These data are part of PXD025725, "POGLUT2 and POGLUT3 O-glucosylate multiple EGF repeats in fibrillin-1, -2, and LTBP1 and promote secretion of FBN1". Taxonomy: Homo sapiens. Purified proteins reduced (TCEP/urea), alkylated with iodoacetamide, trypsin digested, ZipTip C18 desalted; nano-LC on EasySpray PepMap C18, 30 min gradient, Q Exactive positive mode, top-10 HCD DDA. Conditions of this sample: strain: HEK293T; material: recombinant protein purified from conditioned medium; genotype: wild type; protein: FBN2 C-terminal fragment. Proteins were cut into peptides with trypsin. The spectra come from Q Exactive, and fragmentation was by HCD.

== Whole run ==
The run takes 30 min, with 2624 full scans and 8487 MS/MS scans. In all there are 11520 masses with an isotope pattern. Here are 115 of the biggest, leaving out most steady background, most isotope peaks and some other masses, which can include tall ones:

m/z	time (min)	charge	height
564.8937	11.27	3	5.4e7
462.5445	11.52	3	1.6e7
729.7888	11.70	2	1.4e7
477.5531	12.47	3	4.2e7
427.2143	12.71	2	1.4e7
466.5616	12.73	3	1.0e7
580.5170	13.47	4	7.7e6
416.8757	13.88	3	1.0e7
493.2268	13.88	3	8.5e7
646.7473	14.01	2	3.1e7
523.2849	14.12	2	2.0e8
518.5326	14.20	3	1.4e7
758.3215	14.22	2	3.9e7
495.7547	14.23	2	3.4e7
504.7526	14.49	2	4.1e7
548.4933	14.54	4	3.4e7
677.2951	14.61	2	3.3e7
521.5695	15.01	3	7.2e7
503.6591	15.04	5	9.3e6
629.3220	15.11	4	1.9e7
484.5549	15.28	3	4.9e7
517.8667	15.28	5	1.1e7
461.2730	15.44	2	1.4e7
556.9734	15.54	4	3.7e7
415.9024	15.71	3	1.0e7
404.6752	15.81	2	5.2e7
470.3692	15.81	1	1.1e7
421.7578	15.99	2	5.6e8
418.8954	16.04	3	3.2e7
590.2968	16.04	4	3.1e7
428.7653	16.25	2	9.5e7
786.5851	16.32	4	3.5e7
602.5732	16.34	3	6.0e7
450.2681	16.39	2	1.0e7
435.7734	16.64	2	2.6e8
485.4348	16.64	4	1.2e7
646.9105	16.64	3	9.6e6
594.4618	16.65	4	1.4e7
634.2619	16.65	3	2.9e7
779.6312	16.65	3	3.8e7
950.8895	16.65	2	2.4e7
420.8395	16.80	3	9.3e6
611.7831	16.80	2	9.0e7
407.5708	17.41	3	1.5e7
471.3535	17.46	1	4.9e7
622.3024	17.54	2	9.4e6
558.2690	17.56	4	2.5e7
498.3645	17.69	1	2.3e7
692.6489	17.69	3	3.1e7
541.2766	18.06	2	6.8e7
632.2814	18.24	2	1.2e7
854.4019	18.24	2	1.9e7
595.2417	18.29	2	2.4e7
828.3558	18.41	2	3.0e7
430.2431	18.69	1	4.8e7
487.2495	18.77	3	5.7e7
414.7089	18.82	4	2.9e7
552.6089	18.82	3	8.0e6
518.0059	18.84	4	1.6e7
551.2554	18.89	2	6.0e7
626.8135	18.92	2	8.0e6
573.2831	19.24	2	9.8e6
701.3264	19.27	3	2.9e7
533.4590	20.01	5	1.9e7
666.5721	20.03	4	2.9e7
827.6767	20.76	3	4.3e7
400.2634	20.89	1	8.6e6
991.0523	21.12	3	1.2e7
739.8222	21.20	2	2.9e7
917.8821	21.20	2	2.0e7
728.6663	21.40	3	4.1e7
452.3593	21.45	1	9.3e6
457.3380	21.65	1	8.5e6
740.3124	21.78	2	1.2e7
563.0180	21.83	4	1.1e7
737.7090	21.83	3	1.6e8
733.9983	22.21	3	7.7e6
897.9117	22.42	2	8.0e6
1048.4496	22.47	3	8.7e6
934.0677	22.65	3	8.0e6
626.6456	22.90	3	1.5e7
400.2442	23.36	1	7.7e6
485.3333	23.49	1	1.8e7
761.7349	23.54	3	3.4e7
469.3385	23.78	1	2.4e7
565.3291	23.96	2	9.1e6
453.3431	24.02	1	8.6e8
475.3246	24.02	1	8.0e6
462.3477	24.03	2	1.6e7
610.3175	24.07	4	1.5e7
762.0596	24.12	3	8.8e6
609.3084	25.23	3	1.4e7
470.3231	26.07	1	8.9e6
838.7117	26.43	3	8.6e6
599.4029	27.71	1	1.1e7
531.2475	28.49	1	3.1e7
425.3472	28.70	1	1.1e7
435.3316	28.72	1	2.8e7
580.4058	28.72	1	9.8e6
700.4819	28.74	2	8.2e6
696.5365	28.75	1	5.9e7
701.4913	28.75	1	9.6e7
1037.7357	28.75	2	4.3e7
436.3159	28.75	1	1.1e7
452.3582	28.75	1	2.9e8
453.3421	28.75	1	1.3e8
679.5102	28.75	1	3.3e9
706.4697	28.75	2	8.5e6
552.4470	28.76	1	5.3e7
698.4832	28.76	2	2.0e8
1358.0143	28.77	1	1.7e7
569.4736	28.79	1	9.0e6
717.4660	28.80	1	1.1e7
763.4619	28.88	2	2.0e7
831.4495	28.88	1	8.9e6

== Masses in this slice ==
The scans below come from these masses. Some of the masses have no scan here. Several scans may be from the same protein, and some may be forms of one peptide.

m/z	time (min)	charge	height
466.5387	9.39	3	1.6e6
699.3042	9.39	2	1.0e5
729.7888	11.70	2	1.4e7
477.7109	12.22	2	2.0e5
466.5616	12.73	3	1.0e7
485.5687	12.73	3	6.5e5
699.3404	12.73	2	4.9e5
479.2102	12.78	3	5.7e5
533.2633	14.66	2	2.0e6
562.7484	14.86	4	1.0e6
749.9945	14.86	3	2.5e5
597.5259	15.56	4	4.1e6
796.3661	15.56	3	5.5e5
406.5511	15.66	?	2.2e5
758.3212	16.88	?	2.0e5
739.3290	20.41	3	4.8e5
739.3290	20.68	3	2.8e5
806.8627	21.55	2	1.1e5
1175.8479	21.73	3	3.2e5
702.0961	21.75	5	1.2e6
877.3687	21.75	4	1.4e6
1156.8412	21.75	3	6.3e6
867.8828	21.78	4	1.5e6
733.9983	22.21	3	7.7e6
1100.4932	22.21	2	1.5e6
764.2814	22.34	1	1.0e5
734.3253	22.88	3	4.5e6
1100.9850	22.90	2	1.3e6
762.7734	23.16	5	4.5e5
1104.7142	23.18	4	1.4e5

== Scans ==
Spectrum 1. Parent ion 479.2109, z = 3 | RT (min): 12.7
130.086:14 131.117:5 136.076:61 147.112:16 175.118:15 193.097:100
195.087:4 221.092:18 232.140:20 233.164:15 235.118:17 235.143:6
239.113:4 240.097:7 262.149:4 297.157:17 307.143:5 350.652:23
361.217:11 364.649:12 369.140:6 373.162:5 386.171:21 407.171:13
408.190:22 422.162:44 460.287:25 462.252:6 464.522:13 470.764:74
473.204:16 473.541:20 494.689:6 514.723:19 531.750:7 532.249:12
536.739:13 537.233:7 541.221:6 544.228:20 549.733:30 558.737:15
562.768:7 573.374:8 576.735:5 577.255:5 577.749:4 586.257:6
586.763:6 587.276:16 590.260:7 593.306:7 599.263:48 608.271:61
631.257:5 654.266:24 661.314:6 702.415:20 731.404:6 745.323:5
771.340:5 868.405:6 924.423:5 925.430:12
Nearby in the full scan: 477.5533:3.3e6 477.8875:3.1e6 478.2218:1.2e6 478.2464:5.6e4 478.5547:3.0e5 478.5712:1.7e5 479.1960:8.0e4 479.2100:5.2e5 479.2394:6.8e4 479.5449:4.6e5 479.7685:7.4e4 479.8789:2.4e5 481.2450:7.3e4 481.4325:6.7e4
Best hit: GYVLQEDGKTC(cam)K plus a calcium ion in place of two protons (+37.947 Da), site not determined (good, 90%)
Source protein: Fibrillin-2 (FBN2, P35556)
Annotated peaks:
130.09: y1-NH3
136.08: Y immonium
147.11: y1
193.10: a2
221.09: b2
297.16: y5++
307.14: y2
408.19: y3
473.20: prec-H2O+++
473.54: prec-H2O+++ 13C
514.72: b9++
549.73: y9-H2O++
558.74: y9++
593.31: y5
599.26: y10-H2O++
608.27: y10++

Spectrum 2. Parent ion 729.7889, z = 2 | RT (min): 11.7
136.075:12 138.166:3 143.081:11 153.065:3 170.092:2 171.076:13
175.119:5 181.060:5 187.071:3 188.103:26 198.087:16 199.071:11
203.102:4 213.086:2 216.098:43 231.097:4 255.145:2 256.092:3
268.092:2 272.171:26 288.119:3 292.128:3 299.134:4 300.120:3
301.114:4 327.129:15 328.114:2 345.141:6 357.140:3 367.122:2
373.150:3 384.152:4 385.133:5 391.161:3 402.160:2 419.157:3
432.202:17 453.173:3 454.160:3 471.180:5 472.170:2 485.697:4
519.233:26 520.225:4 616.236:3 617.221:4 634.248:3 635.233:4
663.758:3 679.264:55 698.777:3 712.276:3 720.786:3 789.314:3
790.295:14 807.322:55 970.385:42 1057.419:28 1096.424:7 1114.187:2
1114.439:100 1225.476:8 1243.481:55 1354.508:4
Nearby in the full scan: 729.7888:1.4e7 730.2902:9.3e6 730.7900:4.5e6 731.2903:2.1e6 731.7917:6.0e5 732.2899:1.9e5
Best hit: NTEGSYQC(cam)SC(cam)PR (firm, 99%)
Source protein: Fibrillin-2 (FBN2, P35556)
Annotated peaks:
136.08: Y immonium
175.12: y1
187.07: internal EG
188.10: a2
198.09: b2-H2O
199.07: b2-NH3
203.10: internal TE-CO
213.09: internal TE-H2O
216.10: b2
231.10: internal TE
255.15: y2-NH3
272.17: y2
288.12: internal TEG
292.13: internal YQ
327.13: b3-H2O
328.11: b3-NH3
345.14: b3
384.15: b4-H2O
385.13: b4-NH3
402.16: b4
432.20: y3
471.18: b5-H2O
472.17: b5-NH3
485.70: y7++
519.23: y4
634.25: b6-H2O
635.23: b6-NH3
663.76: y11-H2O++
679.26: y5
720.79: prec-H2O++
789.31: y6-H2O
790.30: y6-NH3
807.32: y6
970.39: y7
1057.42: y8
1096.42: y9-H2O
1114.44: y9
1225.48: y10-H2O
1243.48: y10

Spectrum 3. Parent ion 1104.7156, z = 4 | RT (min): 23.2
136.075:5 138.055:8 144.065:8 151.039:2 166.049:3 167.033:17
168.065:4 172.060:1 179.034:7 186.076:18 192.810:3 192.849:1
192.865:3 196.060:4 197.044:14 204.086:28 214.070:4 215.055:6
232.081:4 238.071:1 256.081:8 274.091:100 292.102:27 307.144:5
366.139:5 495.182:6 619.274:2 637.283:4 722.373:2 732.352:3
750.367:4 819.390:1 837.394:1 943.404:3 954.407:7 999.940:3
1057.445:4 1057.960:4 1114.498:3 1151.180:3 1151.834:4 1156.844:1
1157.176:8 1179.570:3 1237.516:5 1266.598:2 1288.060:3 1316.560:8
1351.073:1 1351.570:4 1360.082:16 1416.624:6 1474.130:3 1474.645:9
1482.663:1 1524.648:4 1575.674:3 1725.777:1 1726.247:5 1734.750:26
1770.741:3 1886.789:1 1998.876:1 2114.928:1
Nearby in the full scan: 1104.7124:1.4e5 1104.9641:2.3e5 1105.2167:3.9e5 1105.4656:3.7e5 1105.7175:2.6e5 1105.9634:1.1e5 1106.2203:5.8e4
Best hit: VGYTTDISGTSC(cam)IDLDEC(cam)SQSPKPC(cam)NYIC(cam)K, carrying O-linked sugar of composition HexNAc1Hex1NeuAc2 (+947.323 Da) at an undetermined site (good, 90%)
Source protein: Fibrillin-2 (FBN2, P35556)
Annotated peaks:
136.08: Y immonium
138.06: ox HexNAc fragment
144.07: ox HexNAc fragment
168.07: ox HexNAc-2H2O
186.08: ox HexNAc-H2O
204.09: ox HexNAc
274.09: ox NeuAc-H2O
292.10: ox NeuAc
307.14: y2
366.14: ox HexHexNAc
619.27: b6-H2O
637.28: b6
722.37: a7
732.35: b7-H2O
750.37: b7
819.39: b8-H2O
837.39: b8
943.40: y15++
954.41: y7
999.94: y16++
1057.45: y17++
1156.84: Y0+++
1179.57: y9
1237.52: y20++
1266.60: y10
1288.06: y21++
1316.56: y22++
1351.07: y23-H2O++
1351.57: y23-NH3++
1360.08: y23++
1416.62: y24++
1474.13: y25++
1524.65: y26++
1734.75: Y0++
1770.74: y14
1998.88: y16

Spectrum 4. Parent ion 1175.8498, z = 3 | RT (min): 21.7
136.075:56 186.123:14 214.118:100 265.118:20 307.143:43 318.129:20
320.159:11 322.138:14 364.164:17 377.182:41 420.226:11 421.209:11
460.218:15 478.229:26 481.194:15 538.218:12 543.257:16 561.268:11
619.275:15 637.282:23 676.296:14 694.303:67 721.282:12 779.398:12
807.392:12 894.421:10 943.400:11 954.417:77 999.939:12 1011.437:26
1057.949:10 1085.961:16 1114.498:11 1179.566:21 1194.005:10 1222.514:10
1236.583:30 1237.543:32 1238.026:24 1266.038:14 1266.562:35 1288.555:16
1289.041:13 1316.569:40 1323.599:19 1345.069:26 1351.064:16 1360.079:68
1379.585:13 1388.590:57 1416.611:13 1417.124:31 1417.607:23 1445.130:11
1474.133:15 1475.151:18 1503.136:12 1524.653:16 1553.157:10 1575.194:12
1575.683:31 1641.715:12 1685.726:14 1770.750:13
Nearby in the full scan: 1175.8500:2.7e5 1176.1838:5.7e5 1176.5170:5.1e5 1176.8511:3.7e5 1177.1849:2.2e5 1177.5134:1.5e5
Best hit: not identified

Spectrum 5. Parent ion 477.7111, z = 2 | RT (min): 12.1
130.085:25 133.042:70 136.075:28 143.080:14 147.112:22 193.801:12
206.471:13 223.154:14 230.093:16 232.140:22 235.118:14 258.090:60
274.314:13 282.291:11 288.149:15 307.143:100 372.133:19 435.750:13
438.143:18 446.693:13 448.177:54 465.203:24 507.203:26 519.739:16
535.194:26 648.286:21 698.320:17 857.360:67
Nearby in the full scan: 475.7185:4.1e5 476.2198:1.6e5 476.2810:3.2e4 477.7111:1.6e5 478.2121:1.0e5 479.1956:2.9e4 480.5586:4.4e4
Best hit: PC(cam)NYIC(cam)K (firm, 99%)
Source protein: Fibrillin-2 (FBN2, P35556)
Annotated peaks:
130.09: y1-NH3
133.04: C(cam) immonium
136.08: Y immonium
147.11: y1
230.09: a2
258.09: b2
307.14: y2
372.13: b3
438.14: internal C(cam)NY
507.20: a4
535.19: b4
648.29: b5
857.36: y6

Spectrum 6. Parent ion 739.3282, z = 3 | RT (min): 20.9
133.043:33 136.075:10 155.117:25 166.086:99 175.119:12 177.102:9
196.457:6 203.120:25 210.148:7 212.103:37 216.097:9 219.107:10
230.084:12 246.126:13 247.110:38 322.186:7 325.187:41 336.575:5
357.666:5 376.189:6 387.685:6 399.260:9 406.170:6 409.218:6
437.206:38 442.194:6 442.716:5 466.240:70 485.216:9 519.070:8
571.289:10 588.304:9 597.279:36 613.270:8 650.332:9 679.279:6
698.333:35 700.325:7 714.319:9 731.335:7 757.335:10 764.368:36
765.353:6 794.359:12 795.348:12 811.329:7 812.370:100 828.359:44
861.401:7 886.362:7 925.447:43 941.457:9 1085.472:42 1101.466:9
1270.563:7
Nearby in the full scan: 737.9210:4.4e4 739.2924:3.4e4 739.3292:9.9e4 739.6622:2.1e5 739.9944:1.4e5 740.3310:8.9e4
Best hit: VM(ox)PNLC(cam)TNGQC(cam)INTMGSFR (firm, 99%)
Source protein: Fibrillin-2 (FBN2, P35556)
Annotated peaks:
133.04: C(cam) immonium
175.12: y1
212.10: internal PN
216.10: internal TN
247.11: b2
322.19: y2
325.19: internal PNL
409.22: y3
466.24: y4
485.22: internal PNLC(cam)
571.29: b5
597.28: y5
698.33: y6
794.36: y7-H2O
795.35: y7-NH3
812.37: y7
925.45: y8
1085.47: y9
1270.56: y11

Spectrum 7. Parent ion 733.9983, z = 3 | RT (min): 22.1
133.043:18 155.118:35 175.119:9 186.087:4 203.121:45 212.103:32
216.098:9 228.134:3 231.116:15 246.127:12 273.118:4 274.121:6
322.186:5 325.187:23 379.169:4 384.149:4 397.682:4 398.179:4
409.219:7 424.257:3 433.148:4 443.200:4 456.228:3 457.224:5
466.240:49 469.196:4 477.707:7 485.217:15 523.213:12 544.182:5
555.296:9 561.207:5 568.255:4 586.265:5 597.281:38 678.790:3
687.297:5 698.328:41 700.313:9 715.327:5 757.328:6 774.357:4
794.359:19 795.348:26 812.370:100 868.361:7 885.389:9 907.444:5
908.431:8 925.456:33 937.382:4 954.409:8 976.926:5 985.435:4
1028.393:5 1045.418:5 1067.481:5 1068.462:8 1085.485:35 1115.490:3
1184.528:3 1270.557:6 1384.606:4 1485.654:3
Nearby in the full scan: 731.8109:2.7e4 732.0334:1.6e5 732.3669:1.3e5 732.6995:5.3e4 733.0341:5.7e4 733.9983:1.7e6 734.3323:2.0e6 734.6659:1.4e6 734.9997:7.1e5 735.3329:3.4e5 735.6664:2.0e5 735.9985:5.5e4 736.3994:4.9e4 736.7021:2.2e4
Against scan 6, this peptide measures about 15.99 Da lighter. The peaks in common include scan 6's y3, y4, y5, y6, y7, y8, y9 and y11. Shifted by that mass: that scan's b2 to 231.12, b5 to 555.30.
Best hit: VMPNLC(cam)TNGQC(cam)INTMGSFR (firm, 99%)
Source protein: Fibrillin-2 (FBN2, P35556)
Annotated peaks:
133.04: C(cam) immonium
175.12: y1
186.09: internal GQ
203.12: a2
212.10: internal PN
216.10: internal TN
228.13: internal NL
231.12: b2
246.13: internal LC(cam)-CO
273.12: internal TNG
274.12: internal LC(cam)
322.19: y2
325.19: internal PNL
397.68: y7-H2O++
398.18: y7-NH3++
409.22: y3
433.15: internal C(cam)TNG
456.23: internal MPNL
466.24: y4
485.22: internal PNLC(cam)
555.30: b5
586.27: internal PNLC(cam)T
597.28: y5
698.33: y6
715.33: b6
794.36: y7-H2O
795.35: y7-NH3
812.37: y7
907.44: y8-H2O
908.43: y8-NH3
925.46: y8
976.93: y17-NH3++
985.44: y17++
1067.48: y9-H2O
1068.46: y9-NH3
1085.49: y9
1115.49: b10
1270.56: y11
1384.61: y12
1485.65: y13

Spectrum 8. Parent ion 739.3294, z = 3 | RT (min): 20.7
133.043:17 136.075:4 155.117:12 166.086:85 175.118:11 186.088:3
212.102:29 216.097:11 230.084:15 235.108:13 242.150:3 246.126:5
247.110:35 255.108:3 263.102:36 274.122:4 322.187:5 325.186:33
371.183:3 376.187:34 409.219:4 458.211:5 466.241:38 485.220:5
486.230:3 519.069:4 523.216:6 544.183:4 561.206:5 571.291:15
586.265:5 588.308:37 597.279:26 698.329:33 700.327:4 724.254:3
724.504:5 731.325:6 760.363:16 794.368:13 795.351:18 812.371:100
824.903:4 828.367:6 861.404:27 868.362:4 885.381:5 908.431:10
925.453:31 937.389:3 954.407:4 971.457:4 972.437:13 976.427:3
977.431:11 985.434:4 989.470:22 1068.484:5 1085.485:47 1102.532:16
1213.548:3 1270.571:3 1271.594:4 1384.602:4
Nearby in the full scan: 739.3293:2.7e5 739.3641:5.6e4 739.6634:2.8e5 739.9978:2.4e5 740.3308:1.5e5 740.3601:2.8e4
The same precursor as scan 6 and at about the same time. Recurring here: that scan's y3, y4, y5, y6, y7, y8, y9 and y11.
Best hit: VM(ox)PNLC(cam)TNGQC(cam)INTMGSFR (firm, 99%)
Source protein: Fibrillin-2 (FBN2, P35556)
Annotated peaks:
133.04: C(cam) immonium
175.12: y1
186.09: internal GQ
212.10: internal PN
216.10: internal TN
235.11: internal SF
246.13: internal LC(cam)-CO
247.11: b2
274.12: internal LC(cam)
322.19: y2
325.19: internal PNL
409.22: y3
458.21: b4
466.24: y4
485.22: internal PNLC(cam)
571.29: b5
586.27: internal PNLC(cam)T
597.28: y5
698.33: y6
731.33: b6
794.37: y7-H2O
795.35: y7-NH3
812.37: y7
908.43: y8-NH3
925.45: y8
976.43: y17-H2O++
985.43: y17++
1085.49: y9
1213.55: y10
1270.57: y11
1384.60: y12

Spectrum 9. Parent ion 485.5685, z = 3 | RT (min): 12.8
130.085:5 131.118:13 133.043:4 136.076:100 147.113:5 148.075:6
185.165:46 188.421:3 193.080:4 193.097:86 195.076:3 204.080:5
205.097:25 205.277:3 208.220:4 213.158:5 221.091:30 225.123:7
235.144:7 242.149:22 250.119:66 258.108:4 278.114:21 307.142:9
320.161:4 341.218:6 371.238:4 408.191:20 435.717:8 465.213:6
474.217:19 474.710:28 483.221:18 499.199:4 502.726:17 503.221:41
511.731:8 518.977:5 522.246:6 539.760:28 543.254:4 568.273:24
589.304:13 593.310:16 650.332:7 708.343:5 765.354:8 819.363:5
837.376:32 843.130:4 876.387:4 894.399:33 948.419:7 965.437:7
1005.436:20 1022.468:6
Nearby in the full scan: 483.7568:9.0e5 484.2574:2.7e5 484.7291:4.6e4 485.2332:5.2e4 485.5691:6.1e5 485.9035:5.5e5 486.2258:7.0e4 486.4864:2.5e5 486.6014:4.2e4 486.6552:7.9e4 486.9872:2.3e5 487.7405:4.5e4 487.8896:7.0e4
Compared with scan 1, this peptide measures about 19.07 Da heavier. Recurring here: that scan's b2, y1, y2 and y3. Moved by the same mass, divided by the ion's charge: scan 1's y9++ to 568.27.
Best hit: GYVLQEDGK(cam)TC(cam)K (fair, 65%)
Source protein: Fibrillin-2 (FBN2, P35556), if the peptide is right
Annotated peaks:
130.09: y1-NH3
133.04: C(cam) immonium
136.08: Y immonium
147.11: y1
185.17: internal VL-CO
193.10: a2
213.16: internal VL
221.09: b2
242.15: internal LQ
258.11: internal QE
307.14: y2
320.16: b3
341.22: internal VLQ
408.19: y3
502.73: y8-H2O++
503.22: y8-NH3++
511.73: y8++
568.27: y9++
593.31: y4
650.33: y5
765.35: y6
876.39: y7-H2O
894.40: y7
1005.44: y8-NH3
1022.47: y8

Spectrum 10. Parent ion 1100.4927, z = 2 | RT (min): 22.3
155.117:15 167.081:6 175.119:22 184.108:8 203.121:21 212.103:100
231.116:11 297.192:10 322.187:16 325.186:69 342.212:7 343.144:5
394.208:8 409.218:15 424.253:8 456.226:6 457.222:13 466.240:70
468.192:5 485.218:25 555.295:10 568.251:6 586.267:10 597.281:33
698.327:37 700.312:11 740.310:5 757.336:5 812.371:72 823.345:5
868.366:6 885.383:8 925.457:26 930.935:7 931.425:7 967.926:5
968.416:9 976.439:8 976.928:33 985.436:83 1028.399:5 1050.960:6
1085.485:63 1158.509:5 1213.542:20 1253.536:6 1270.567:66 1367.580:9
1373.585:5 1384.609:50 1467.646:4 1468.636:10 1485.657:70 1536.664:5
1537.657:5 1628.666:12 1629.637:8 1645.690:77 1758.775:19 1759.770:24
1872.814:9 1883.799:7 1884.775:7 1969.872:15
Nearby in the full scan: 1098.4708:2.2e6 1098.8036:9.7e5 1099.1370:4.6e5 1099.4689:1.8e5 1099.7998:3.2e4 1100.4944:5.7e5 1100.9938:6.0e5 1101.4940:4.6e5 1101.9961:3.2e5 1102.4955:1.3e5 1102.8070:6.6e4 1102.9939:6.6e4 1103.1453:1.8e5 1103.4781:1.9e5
Same neutral mass as scan 7, at another charge and at about the same time. Shared peaks include scan 7's y6, y7, y8, y9, y11, y12, y13 and y17++.
Best hit: VMPNLC(cam)TNGQC(cam)INTMGSFR (firm, 99%)
Source protein: Fibrillin-2 (FBN2, P35556)
Annotated peaks:
175.12: y1
184.11: internal PN-CO
203.12: a2
212.10: internal PN
231.12: b2
322.19: y2
325.19: internal PNL
343.14: internal MPN
409.22: y3
456.23: internal MPNL
466.24: y4
485.22: internal PNLC(cam)
555.30: b5
586.27: internal PNLC(cam)T
597.28: y5
698.33: y6
700.31: internal PNLC(cam)TN
812.37: y7
823.35: y14++
925.46: y8
976.44: y17-H2O++
976.93: y17-NH3++
985.44: y17++
1050.96: y18++
1085.49: y9
1213.54: y10
1253.54: y11-NH3
1270.57: y11
1367.58: y12-NH3
1384.61: y12
1467.65: y13-H2O
1468.64: y13-NH3
1485.66: y13
1628.67: y14-NH3
1645.69: y14
1758.78: y15
1759.77: y15 13C
1872.81: y16
1969.87: y17

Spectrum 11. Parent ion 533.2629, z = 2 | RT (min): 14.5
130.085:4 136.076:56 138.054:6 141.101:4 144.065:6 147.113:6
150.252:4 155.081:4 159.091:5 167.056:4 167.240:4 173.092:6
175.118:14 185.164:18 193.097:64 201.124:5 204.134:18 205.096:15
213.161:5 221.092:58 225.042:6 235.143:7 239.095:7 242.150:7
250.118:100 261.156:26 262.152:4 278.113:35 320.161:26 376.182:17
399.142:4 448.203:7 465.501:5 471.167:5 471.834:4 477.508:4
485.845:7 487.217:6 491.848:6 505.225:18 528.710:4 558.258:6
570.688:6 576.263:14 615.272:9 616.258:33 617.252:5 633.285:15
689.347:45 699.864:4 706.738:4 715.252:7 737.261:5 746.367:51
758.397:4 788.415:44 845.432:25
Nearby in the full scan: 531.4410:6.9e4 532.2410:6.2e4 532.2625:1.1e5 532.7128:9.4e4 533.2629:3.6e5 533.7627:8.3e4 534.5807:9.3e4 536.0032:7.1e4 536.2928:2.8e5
Best hit: GYVLQED(cam)GK (tentative, 60%); GYVLQEDGK(cam) (speculative, 15%)
Positional isomers that this scan does not fully resolve.
Source protein: Fibrillin-2 (FBN2, P35556), if the peptide is right
Annotated peaks, taking the likeliest candidate:
130.09: y1-NH3
136.08: Y immonium
147.11: y1
185.16: internal VL-CO
193.10: a2
204.13: y2
213.16: internal VL
221.09: b2
242.15: internal LQ
320.16: b3
376.18: y3
487.22: y4-H2O
505.23: y4
615.27: y5-H2O
616.26: y5-NH3
633.29: y5
746.37: y6
845.43: y7

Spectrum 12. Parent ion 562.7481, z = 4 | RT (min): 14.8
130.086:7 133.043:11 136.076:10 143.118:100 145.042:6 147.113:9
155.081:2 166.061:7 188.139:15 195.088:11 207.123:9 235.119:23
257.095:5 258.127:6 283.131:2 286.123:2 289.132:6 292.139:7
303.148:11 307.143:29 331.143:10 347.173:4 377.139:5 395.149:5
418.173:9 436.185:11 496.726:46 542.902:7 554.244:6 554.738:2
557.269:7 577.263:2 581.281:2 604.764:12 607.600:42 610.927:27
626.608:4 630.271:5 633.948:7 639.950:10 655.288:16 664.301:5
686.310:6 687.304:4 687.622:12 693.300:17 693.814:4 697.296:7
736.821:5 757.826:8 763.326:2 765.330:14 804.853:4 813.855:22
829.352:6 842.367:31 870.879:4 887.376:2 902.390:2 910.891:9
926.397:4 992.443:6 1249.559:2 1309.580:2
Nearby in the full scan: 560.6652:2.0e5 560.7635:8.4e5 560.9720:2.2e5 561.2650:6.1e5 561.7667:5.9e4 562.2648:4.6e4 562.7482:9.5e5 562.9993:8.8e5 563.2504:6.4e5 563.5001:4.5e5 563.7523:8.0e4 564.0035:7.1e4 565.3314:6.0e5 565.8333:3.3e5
Best hit: (cam)-IC(cam)PHGPGYTTDGRDIDEC(cam)K (good, 85%)
Source protein: Fibrillin-2 (FBN2, P35556)
Annotated peaks:
130.09: y1-NH3
133.04: C(cam) immonium
136.08: Y immonium
143.12: a1
147.11: y1
155.08: internal GP
195.09: internal HG
207.12: internal PH-CO
235.12: internal PH
283.13: b4++
289.13: y2-H2O
292.14: internal PHG
303.15: a2
307.14: y2
331.14: b2
395.15: internal C(cam)PH
418.17: y3-H2O
436.19: y3
496.73: y8++
542.90: y14+++
554.24: y9++
604.76: y10++
607.60: y16+++
639.95: y17+++
655.29: y11++
664.30: y5
693.30: y18+++
736.82: y12++
765.33: y13++
804.85: y14-H2O++
813.86: y14++
842.37: y15++
902.39: y16-NH3++
910.89: y16++
992.44: y8
1309.58: y11

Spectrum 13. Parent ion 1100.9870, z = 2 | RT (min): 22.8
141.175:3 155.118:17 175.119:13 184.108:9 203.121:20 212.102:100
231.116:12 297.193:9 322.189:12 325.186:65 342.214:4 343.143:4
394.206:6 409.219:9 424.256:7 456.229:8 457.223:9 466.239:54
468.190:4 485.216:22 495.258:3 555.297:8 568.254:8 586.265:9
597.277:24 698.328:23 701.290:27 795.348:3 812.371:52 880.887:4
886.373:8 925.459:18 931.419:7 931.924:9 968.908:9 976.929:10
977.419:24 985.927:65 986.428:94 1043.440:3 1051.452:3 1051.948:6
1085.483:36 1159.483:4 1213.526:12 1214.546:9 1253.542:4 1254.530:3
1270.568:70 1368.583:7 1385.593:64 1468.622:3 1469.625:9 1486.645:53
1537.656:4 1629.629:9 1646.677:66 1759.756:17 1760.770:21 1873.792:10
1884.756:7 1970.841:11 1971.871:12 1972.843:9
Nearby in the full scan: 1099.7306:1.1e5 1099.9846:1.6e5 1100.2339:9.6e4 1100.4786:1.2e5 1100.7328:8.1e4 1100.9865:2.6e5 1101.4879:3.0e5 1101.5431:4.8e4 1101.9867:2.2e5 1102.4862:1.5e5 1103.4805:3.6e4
Against scan 7, this peptide measures about 0.99 Da heavier. Shared peaks include that scan's y3, y4, y5, y6, y7, y8, y9 and y11. Shifted by that mass, divided by the ion's charge: that scan's y12 to 1385.59, y13 to 1486.65, y17++ to 985.93.
Best hit: VMPNLC(cam)TN(deam)GQC(cam)INTMGSFR (firm, 99%)
Source protein: Fibrillin-2 (FBN2, P35556)
Annotated peaks:
175.12: y1
184.11: internal PN-CO
203.12: a2
212.10: internal PN
231.12: b2
322.19: y2
325.19: internal PNL
343.14: internal MPN
409.22: y3
456.23: internal MPNL
466.24: y4
485.22: internal PNLC(cam)
555.30: b5
586.27: internal PNLC(cam)T
597.28: y5
698.33: y6
701.29: internal PNLC(cam)TN(deam)
795.35: y7-NH3
812.37: y7
925.46: y8
976.93: y17-H2O++
977.42: y17-NH3++
985.93: y17++
986.43: y17++ 13C
1051.45: y18++
1051.95: y18++ 13C
1085.48: y9
1213.53: y10
1253.54: y11-NH3
1270.57: y11
1368.58: y12-NH3
1385.59: y12
1468.62: y13-H2O
1469.63: y13-NH3
1486.65: y13
1629.63: y14-NH3
1646.68: y14
1759.76: y15
1760.77: y15 13C
1873.79: y16
1970.84: y17

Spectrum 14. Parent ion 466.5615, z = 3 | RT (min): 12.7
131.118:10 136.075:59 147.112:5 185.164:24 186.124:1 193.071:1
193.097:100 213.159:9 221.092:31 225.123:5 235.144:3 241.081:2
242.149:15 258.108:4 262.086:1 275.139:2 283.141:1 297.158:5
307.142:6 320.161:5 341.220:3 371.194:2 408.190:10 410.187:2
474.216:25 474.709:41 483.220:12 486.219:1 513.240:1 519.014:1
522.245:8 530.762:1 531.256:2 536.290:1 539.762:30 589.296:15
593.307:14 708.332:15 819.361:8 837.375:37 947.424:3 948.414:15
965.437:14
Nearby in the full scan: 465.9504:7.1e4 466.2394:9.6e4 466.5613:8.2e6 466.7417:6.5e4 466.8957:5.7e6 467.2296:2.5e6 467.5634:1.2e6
Compared with scan 1, the neutral mass is about 37.95 Da lighter. The peaks in common include that scan's b2, y1, y2, y3, y5 and y5++. Moved by the same mass, divided by the ion's charge: that scan's y9++ to 539.76, y10++ to 589.30.
Best hit: GYVLQEDGKTC(cam)K (firm, 99%)
Source protein: Fibrillin-2 (FBN2, P35556)
Annotated peaks:
136.08: Y immonium
147.11: y1
185.16: internal VL-CO
186.12: internal GK
193.10: a2
213.16: internal VL
221.09: b2
242.15: internal LQ
258.11: internal QE
262.09: internal TC(cam)
297.16: y5++
307.14: y2
320.16: b3
341.22: internal VLQ
371.19: internal LQE
408.19: y3
410.19: y7-H2O++
474.22: y8-H2O++
474.71: y8-NH3++
483.22: y8++
486.22: internal LQED
530.76: y9-H2O++
536.29: y4
539.76: y9++
589.30: y10++
593.31: y5
708.33: y6
819.36: y7-H2O
837.38: y7
947.42: y8-H2O
948.41: y8-NH3
965.44: y8

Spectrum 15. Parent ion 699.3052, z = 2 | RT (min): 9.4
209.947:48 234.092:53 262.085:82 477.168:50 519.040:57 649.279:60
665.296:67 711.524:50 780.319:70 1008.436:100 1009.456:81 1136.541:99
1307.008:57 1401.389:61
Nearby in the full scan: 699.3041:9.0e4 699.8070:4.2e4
Best hit: TC(cam)KDLDEC(cam)QTK (good, 90%)
Source protein: Fibrillin-2 (FBN2, P35556)
Annotated peaks:
234.09: a2
262.09: b2
665.30: y5
780.32: y6
1008.44: y8
1136.54: y9

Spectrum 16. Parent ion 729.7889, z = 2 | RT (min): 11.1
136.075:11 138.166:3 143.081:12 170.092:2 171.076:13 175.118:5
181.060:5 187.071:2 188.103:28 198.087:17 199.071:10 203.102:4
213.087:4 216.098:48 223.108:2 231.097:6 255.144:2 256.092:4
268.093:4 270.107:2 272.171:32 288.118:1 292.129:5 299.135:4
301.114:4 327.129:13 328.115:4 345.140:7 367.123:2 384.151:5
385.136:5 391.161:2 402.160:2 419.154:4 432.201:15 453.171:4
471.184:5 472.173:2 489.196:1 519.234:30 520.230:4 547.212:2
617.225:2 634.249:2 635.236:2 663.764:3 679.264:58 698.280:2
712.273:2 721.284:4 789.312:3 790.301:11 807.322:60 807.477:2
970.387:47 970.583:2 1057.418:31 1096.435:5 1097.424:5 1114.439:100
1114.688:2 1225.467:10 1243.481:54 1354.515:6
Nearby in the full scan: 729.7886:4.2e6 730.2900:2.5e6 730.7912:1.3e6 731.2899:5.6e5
The same precursor as scan 2. Recurring here: scan 2's y3, y4, y5, y6, y7, y8, y9 and y10.
Best hit: NTEGSYQC(cam)SC(cam)PR (firm, 99%)
Source protein: Fibrillin-2 (FBN2, P35556)
Annotated peaks:
136.08: Y immonium
175.12: y1
187.07: internal EG
188.10: a2
198.09: b2-H2O
199.07: b2-NH3
203.10: internal TE-CO
213.09: internal TE-H2O
216.10: b2
231.10: internal TE
255.14: y2-NH3
270.11: internal TEG-H2O
272.17: y2
288.12: internal TEG
292.13: internal YQ
327.13: b3-H2O
328.12: b3-NH3
345.14: b3
384.15: b4-H2O
385.14: b4-NH3
402.16: b4
432.20: y3
471.18: b5-H2O
489.20: b5
519.23: y4
634.25: b6-H2O
663.76: y11-H2O++
679.26: y5
789.31: y6-H2O
790.30: y6-NH3
807.32: y6
970.39: y7
1057.42: y8
1096.44: y9-H2O
1114.44: y9
1225.47: y10-H2O
1243.48: y10

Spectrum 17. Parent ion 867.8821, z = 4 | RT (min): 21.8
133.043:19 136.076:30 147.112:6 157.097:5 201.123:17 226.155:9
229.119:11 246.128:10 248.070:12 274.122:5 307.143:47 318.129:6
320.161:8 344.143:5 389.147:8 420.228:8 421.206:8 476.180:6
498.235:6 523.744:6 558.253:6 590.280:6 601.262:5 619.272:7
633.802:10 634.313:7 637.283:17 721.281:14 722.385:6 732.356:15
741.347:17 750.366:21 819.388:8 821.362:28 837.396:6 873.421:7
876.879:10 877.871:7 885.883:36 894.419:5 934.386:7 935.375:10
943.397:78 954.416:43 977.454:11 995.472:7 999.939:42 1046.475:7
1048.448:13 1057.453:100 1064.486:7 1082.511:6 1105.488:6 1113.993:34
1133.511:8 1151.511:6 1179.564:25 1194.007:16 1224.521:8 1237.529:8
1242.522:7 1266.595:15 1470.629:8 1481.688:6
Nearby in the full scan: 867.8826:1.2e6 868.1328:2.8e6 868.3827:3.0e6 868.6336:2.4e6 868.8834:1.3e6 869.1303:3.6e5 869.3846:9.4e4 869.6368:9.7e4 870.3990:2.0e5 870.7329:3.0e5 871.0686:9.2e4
Best hit: VGYTTDISGTSC(cam)IDLDEC(cam)SQSPKPC(cam)NYIC(cam)K (firm, 99%)
Source protein: Fibrillin-2 (FBN2, P35556)
Annotated peaks:
133.04: C(cam) immonium
136.08: Y immonium
147.11: y1
157.10: b2
201.12: internal IS
226.16: internal PK
229.12: internal DI
246.13: internal C(cam)I-CO
248.07: internal SC(cam)
274.12: internal C(cam)I
307.14: y2
318.13: internal TTD
320.16: b3
344.14: internal DLD
389.15: internal C(cam)ID
420.23: y3
421.21: b4
476.18: internal SC(cam)ID
590.28: y9++
619.27: b6-H2O
633.80: y10++
637.28: b6
732.36: b7-H2O
741.35: y12++
750.37: b7
819.39: b8-H2O
821.36: y13++
837.40: b8
876.88: y14-H2O++
885.88: y14++
894.42: b9
934.39: y15-H2O++
943.40: y15++
954.42: y7
977.45: b10-H2O
995.47: b10
999.94: y16++
1048.45: y17-H2O++
1057.45: y17++
1064.49: b11-H2O
1105.49: y18-NH3++
1113.99: y18++
1179.56: y9
1194.01: y19++
1224.52: b12-H2O
1237.53: y20++
1242.52: b12
1266.60: y10
1470.63: b14
1481.69: y12

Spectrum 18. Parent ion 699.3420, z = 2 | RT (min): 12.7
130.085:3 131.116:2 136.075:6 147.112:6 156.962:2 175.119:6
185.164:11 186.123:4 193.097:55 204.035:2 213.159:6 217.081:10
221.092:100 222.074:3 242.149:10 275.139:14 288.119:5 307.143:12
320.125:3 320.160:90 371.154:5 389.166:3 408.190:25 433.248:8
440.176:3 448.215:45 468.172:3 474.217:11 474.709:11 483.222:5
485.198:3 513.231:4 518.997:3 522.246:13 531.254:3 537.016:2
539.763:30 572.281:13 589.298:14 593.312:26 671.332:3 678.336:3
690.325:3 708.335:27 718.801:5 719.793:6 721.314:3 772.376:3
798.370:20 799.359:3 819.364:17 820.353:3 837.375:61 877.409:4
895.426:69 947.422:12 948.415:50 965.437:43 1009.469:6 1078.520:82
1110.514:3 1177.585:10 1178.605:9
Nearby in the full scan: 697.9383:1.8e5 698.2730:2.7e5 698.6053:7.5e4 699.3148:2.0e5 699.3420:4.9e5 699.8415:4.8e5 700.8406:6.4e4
The same neutral mass as scan 14, at another charge and at about the same time. Recurring here: that scan's y3, y5, y6, y7, y8, y8++, y9++ and y10++.
Best hit: GYVLQEDGKTC(cam)K (firm, 99%)
Source protein: Fibrillin-2 (FBN2, P35556)
Annotated peaks:
130.09: y1-NH3
136.08: Y immonium
147.11: y1
185.16: internal VL-CO
186.12: internal GK
193.10: a2
213.16: internal VL
221.09: b2
242.15: internal LQ
307.14: y2
320.16: b3
408.19: y3
433.25: b4
474.22: y8-H2O++
474.71: y8-NH3++
483.22: y8++
531.25: y9-NH3++
539.76: y9++
589.30: y10++
593.31: y5
708.34: y6
819.36: y7-H2O
820.35: y7-NH3
837.38: y7
947.42: y8-H2O
948.42: y8-NH3
965.44: y8
1078.52: y9
1177.59: y10

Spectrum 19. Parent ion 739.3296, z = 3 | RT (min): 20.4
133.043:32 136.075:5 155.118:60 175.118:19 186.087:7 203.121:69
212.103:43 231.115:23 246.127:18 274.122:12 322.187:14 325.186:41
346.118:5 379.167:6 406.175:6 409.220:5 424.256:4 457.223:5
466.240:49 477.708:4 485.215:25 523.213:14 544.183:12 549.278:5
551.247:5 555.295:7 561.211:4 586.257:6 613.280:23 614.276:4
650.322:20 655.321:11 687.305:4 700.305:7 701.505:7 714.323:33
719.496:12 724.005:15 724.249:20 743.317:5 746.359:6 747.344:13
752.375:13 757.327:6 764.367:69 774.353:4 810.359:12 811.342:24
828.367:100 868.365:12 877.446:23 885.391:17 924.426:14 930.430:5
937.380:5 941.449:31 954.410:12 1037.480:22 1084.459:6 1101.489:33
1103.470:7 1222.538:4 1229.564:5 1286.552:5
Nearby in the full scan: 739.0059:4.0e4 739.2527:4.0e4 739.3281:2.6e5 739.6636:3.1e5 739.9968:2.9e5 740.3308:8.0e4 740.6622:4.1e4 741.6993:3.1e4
The same precursor as scan 8 and at about the same time. A modification may sit on another residue here, which would move the fragments between the two sites. Recurring here: that scan's y1, y2, y3 and y4.
Best hit: VMPNLC(cam)TNGQC(cam)INTM(ox)GSFR (firm, 99%)
Source protein: Fibrillin-2 (FBN2, P35556)
Annotated peaks:
133.04: C(cam) immonium
175.12: y1
186.09: internal GQ
203.12: a2
212.10: internal PN
231.12: b2
246.13: internal LC(cam)-CO
274.12: internal LC(cam)
322.19: y2
325.19: internal PNL
346.12: internal GQC(cam)
406.18: y7-NH3++
409.22: y3
466.24: y4
485.22: internal PNLC(cam)
549.28: y5-CH4SO
551.25: y9++
555.30: b5
613.28: y5
650.32: y6-CH4SO
700.31: internal PNLC(cam)TN
714.32: y6
764.37: y7-CH4SO
810.36: y7-H2O
811.34: y7-NH3
828.37: y7
877.45: y8-CH4SO
924.43: y8-NH3
930.43: b8
941.45: y8
1037.48: y9-CH4SO
1084.46: y9-NH3
1101.49: y9
1286.55: y11

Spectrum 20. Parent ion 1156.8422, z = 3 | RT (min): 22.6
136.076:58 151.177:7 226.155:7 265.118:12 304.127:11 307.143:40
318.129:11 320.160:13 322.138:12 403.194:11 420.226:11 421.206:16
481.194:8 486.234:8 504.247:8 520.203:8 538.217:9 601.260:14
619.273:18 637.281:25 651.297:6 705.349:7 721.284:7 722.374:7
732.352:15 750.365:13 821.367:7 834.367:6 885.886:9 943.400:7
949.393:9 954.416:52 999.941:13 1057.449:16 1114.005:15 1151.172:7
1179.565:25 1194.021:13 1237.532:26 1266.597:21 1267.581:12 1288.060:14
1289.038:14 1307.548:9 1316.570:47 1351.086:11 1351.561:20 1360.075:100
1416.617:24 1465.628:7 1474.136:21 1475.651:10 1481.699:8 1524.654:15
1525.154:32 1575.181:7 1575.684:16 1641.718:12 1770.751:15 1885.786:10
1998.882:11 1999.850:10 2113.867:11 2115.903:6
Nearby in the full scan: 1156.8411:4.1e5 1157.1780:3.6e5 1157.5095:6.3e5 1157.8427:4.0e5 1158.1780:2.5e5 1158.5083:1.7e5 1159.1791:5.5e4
Same neutral mass as scan 17, at another charge. Shared peaks include scan 17's y13++, y14++, y15++, y16++, y17++, y18++, y19++ and y20++.
Best hit: VGYTTDISGTSC(cam)IDLDEC(cam)SQSPKPC(cam)NYIC(cam)K (firm, 99%)
Source protein: Fibrillin-2 (FBN2, P35556)
Annotated peaks:
136.08: Y immonium
226.16: internal PK
265.12: internal YT
304.13: internal GYT-H2O
307.14: y2
318.13: internal TTD
320.16: b3
322.14: internal GYT
403.19: b4-H2O
420.23: y3
421.21: b4
481.19: internal YTTD
504.25: b5-H2O
619.27: b6-H2O
637.28: b6
722.37: a7
732.35: b7-H2O
750.37: b7
821.37: y13++
885.89: y14++
943.40: y15++
954.42: y7
999.94: y16++
1057.45: y17++
1114.01: y18++
1151.17: prec-NH3+++
1179.57: y9
1194.02: y19++
1237.53: y20++
1266.60: y10
1288.06: y21++
1307.55: y22-H2O++
1316.57: y22++
1351.09: y23-H2O++
1351.56: y23-NH3++
1360.08: y23++
1416.62: y24++
1465.63: y25-NH3++
1474.14: y25++
1481.70: y12
1524.65: y26++
1525.15: b27++
1575.18: y27++
1575.68: y27++ 13C
1641.72: y13
1770.75: y14
1885.79: y15
1998.88: y16
2113.87: y17

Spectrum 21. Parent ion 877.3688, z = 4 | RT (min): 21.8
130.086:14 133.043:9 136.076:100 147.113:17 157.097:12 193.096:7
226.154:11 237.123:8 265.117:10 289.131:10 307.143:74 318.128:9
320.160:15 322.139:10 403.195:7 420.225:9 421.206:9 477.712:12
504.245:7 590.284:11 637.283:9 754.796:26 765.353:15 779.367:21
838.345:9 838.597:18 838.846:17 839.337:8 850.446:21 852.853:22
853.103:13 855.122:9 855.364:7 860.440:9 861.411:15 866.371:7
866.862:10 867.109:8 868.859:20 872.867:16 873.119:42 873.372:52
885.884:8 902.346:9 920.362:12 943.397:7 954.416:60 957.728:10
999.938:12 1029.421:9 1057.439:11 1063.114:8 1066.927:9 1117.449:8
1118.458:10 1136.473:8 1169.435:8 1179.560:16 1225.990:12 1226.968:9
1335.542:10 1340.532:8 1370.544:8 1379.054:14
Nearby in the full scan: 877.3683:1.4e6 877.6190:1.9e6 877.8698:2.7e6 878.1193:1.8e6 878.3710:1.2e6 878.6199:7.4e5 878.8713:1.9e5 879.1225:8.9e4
Compared with scan 20, this peptide measures about 37.94 Da heavier. The peaks in common include that scan's b6, y2, y3, y7, y9, y14++, y15++ and y16++. Moved by the same mass, divided by the ion's charge: that scan's y22++ to 1335.54, y23++ to 1379.05.
Best hit: VGYTTDISGTSC(cam)IDLDEC(cam)SQSPKPC(cam)NYIC(cam)K and a calcium ion in place of two protons (+37.947 Da), position not fixed by the fragments (good, 90%)
Source protein: Fibrillin-2 (FBN2, P35556)
Annotated peaks:
130.09: y1-NH3
133.04: C(cam) immonium
136.08: Y immonium
147.11: y1
157.10: b2
226.15: internal PK
237.12: internal YT-CO
265.12: internal YT
289.13: y2-H2O
307.14: y2
318.13: internal TTD
320.16: b3
322.14: internal GYT
403.20: b4-H2O
420.23: y3
421.21: b4
477.71: y7++
504.25: b5-H2O
590.28: y9++
637.28: b6
838.35: y28++++
838.60: y28++++ 13C
838.85: y28++++ 13C2
872.87: prec-H2O++++
873.12: prec-NH3++++
873.37: prec-NH3++++ 13C
885.88: y14++
943.40: y15++
954.42: y7
999.94: y16++
1029.42: y26+++
1117.45: y28+++
1136.47: y29+++
1179.56: y9
1335.54: y22++
1370.54: y23-NH3++
1379.05: y23++

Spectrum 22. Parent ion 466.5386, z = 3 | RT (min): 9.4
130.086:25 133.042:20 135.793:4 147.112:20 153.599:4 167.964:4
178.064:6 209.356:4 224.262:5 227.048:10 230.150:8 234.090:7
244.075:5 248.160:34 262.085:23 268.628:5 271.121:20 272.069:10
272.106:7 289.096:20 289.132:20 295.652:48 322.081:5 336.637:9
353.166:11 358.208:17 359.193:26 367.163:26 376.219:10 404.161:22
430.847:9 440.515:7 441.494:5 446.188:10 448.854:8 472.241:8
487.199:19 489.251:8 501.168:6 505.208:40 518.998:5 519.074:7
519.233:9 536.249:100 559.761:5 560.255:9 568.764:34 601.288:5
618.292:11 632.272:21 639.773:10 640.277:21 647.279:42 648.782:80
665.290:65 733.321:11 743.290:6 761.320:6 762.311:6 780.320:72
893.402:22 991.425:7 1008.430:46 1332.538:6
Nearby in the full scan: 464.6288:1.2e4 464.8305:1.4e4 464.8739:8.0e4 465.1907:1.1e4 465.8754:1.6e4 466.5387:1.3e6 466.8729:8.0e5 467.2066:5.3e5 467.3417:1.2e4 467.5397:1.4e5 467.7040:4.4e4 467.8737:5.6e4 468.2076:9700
Same neutral mass as scan 15, in a different charge state and at about the same time. Recurring here: that scan's b2, y5, y6 and y8.
Best hit: TC(cam)KDLDEC(cam)QTK (firm, 99%)
Source protein: Fibrillin-2 (FBN2, P35556)
Annotated peaks:
130.09: y1-NH3
133.04: C(cam) immonium
147.11: y1
230.15: y2-H2O
234.09: a2
244.08: b2-H2O
248.16: y2
262.09: b2
268.63: y4++
289.10: internal C(cam)Q
289.13: internal C(cam)K
358.21: y3-H2O
359.19: y3-NH3
367.16: b6++
376.22: y3
404.16: internal C(cam)KD
472.24: internal KDLD
487.20: b4-H2O
505.21: b4
536.25: y4
559.76: y9-H2O++
560.26: y9-NH3++
568.76: y9++
618.29: b5
639.77: y10-H2O++
647.28: y5-H2O
648.78: y10++
665.29: y5
733.32: b6
762.31: y6-H2O
780.32: y6
893.40: y7
1008.43: y8

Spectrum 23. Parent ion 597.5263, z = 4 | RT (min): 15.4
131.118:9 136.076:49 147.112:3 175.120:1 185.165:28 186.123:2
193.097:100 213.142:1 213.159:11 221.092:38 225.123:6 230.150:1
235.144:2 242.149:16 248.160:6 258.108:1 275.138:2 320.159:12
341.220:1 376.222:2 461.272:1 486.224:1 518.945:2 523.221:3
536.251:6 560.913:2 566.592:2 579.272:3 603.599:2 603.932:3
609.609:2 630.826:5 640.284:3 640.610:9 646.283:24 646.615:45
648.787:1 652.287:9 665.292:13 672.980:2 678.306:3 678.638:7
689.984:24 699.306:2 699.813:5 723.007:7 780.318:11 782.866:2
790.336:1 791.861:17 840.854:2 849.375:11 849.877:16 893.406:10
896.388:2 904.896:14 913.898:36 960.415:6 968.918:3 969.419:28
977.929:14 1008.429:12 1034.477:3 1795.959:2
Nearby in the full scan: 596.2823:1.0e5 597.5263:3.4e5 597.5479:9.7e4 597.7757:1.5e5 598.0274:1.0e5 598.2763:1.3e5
Against scan 18, this peptide measures about 989.41 Da heavier. The peaks in common include that scan's b2, b3 and y1. Shifted by that mass, divided by the ion's charge: scan 18's y8++ to 977.93 (y16++ here), y9++ to 1034.48 (y17++ here).
Best hit: GYVLQEDGKTC(cam)KDLDEC(cam)QTK (firm, 99%)
Source protein: Fibrillin-2 (FBN2, P35556)
Annotated peaks:
136.08: Y immonium
147.11: y1
185.17: internal VL-CO
186.12: internal GK
193.10: a2
213.16: internal VL
221.09: b2
230.15: y2-H2O
242.15: internal LQ
248.16: y2
258.11: internal QE
320.16: b3
341.22: internal VLQ
376.22: y3
536.25: y4
566.59: y14+++
609.61: y15+++
648.79: y10++
652.29: y16+++
665.29: y5
689.98: y17+++
699.31: y11++
723.01: y18+++
780.32: y6
782.87: y13-H2O++
791.86: y13++
840.85: y14-NH3++
849.38: y14++
849.88: y14++ 13C
893.41: y7
904.90: y15-H2O++
913.90: y15++
968.92: y16-H2O++
969.42: y16-NH3++
977.93: y16++
1008.43: y8
1034.48: y17++

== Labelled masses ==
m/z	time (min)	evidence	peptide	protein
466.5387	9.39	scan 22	TC(cam)KDLDEC(cam)QTK	FBN2
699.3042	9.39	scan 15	TC(cam)KDLDEC(cam)QTK	FBN2
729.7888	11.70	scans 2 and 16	NTEGSYQC(cam)SC(cam)PR	FBN2
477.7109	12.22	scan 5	PC(cam)NYIC(cam)K	FBN2
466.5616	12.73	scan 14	GYVLQEDGKTC(cam)K	FBN2
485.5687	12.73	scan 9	GYVLQEDGK(cam)TC(cam)K (uncertain)	FBN2, if the peptide is right
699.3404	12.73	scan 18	GYVLQEDGKTC(cam)K	FBN2
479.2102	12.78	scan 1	GYVLQEDGKTC(cam)K with a calcium ion in place of two protons (+37.947 Da) (unlocalised)	FBN2
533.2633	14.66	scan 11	GYVLQED(cam)GK (uncertain)	FBN2, if the peptide is right
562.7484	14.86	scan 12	(cam)-IC(cam)PHGPGYTTDGRDIDEC(cam)K	FBN2
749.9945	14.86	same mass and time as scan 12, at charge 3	(cam)-IC(cam)PHGPGYTTDGRDIDEC(cam)K	FBN2
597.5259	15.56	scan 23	GYVLQEDGKTC(cam)KDLDEC(cam)QTK	FBN2
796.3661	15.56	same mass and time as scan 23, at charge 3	GYVLQEDGKTC(cam)KDLDEC(cam)QTK	FBN2
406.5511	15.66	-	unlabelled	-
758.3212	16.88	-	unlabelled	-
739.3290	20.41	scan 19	VMPNLC(cam)TNGQC(cam)INTM(ox)GSFR	FBN2
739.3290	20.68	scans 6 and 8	VM(ox)PNLC(cam)TNGQC(cam)INTMGSFR	FBN2
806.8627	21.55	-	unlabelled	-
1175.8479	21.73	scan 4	unlabelled	-
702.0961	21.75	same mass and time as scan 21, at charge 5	VGYTTDISGTSC(cam)IDLDEC(cam)SQSPKPC(cam)NYIC(cam)K and a calcium ion in place of two protons (+37.947 Da), position not fixed by the fragments	FBN2
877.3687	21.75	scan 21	VGYTTDISGTSC(cam)IDLDEC(cam)SQSPKPC(cam)NYIC(cam)K plus a calcium ion in place of two protons (+37.947 Da), site not determined	FBN2
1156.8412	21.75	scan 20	VGYTTDISGTSC(cam)IDLDEC(cam)SQSPKPC(cam)NYIC(cam)K	FBN2
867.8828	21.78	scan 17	VGYTTDISGTSC(cam)IDLDEC(cam)SQSPKPC(cam)NYIC(cam)K	FBN2
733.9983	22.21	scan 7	VMPNLC(cam)TNGQC(cam)INTMGSFR	FBN2
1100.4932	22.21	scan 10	VMPNLC(cam)TNGQC(cam)INTMGSFR	FBN2
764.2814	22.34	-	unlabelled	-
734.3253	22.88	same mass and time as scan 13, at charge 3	VMPNLC(cam)TN(deam)GQC(cam)INTMGSFR	FBN2
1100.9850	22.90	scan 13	VMPNLC(cam)TN(deam)GQC(cam)INTMGSFR	FBN2
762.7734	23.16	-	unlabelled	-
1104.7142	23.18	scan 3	VGYTTDISGTSC(cam)IDLDEC(cam)SQSPKPC(cam)NYIC(cam)K with O-linked sugar of composition HexNAc1Hex1NeuAc2 (+947.323 Da); the site is not settled	FBN2

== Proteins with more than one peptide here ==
- Scans 1, 2, 3, 5, 6, 7, 8, 10, 12, 13, 14, 15, 16, 17, 18, 19, 20, 21, 22 and 23: 8 peptides of Fibrillin-2 (FBN2, P35556). These scans cover residues 2436-2473 and 2478-2539 of its 2912 residues. Scans 9 and 11 may belong here too.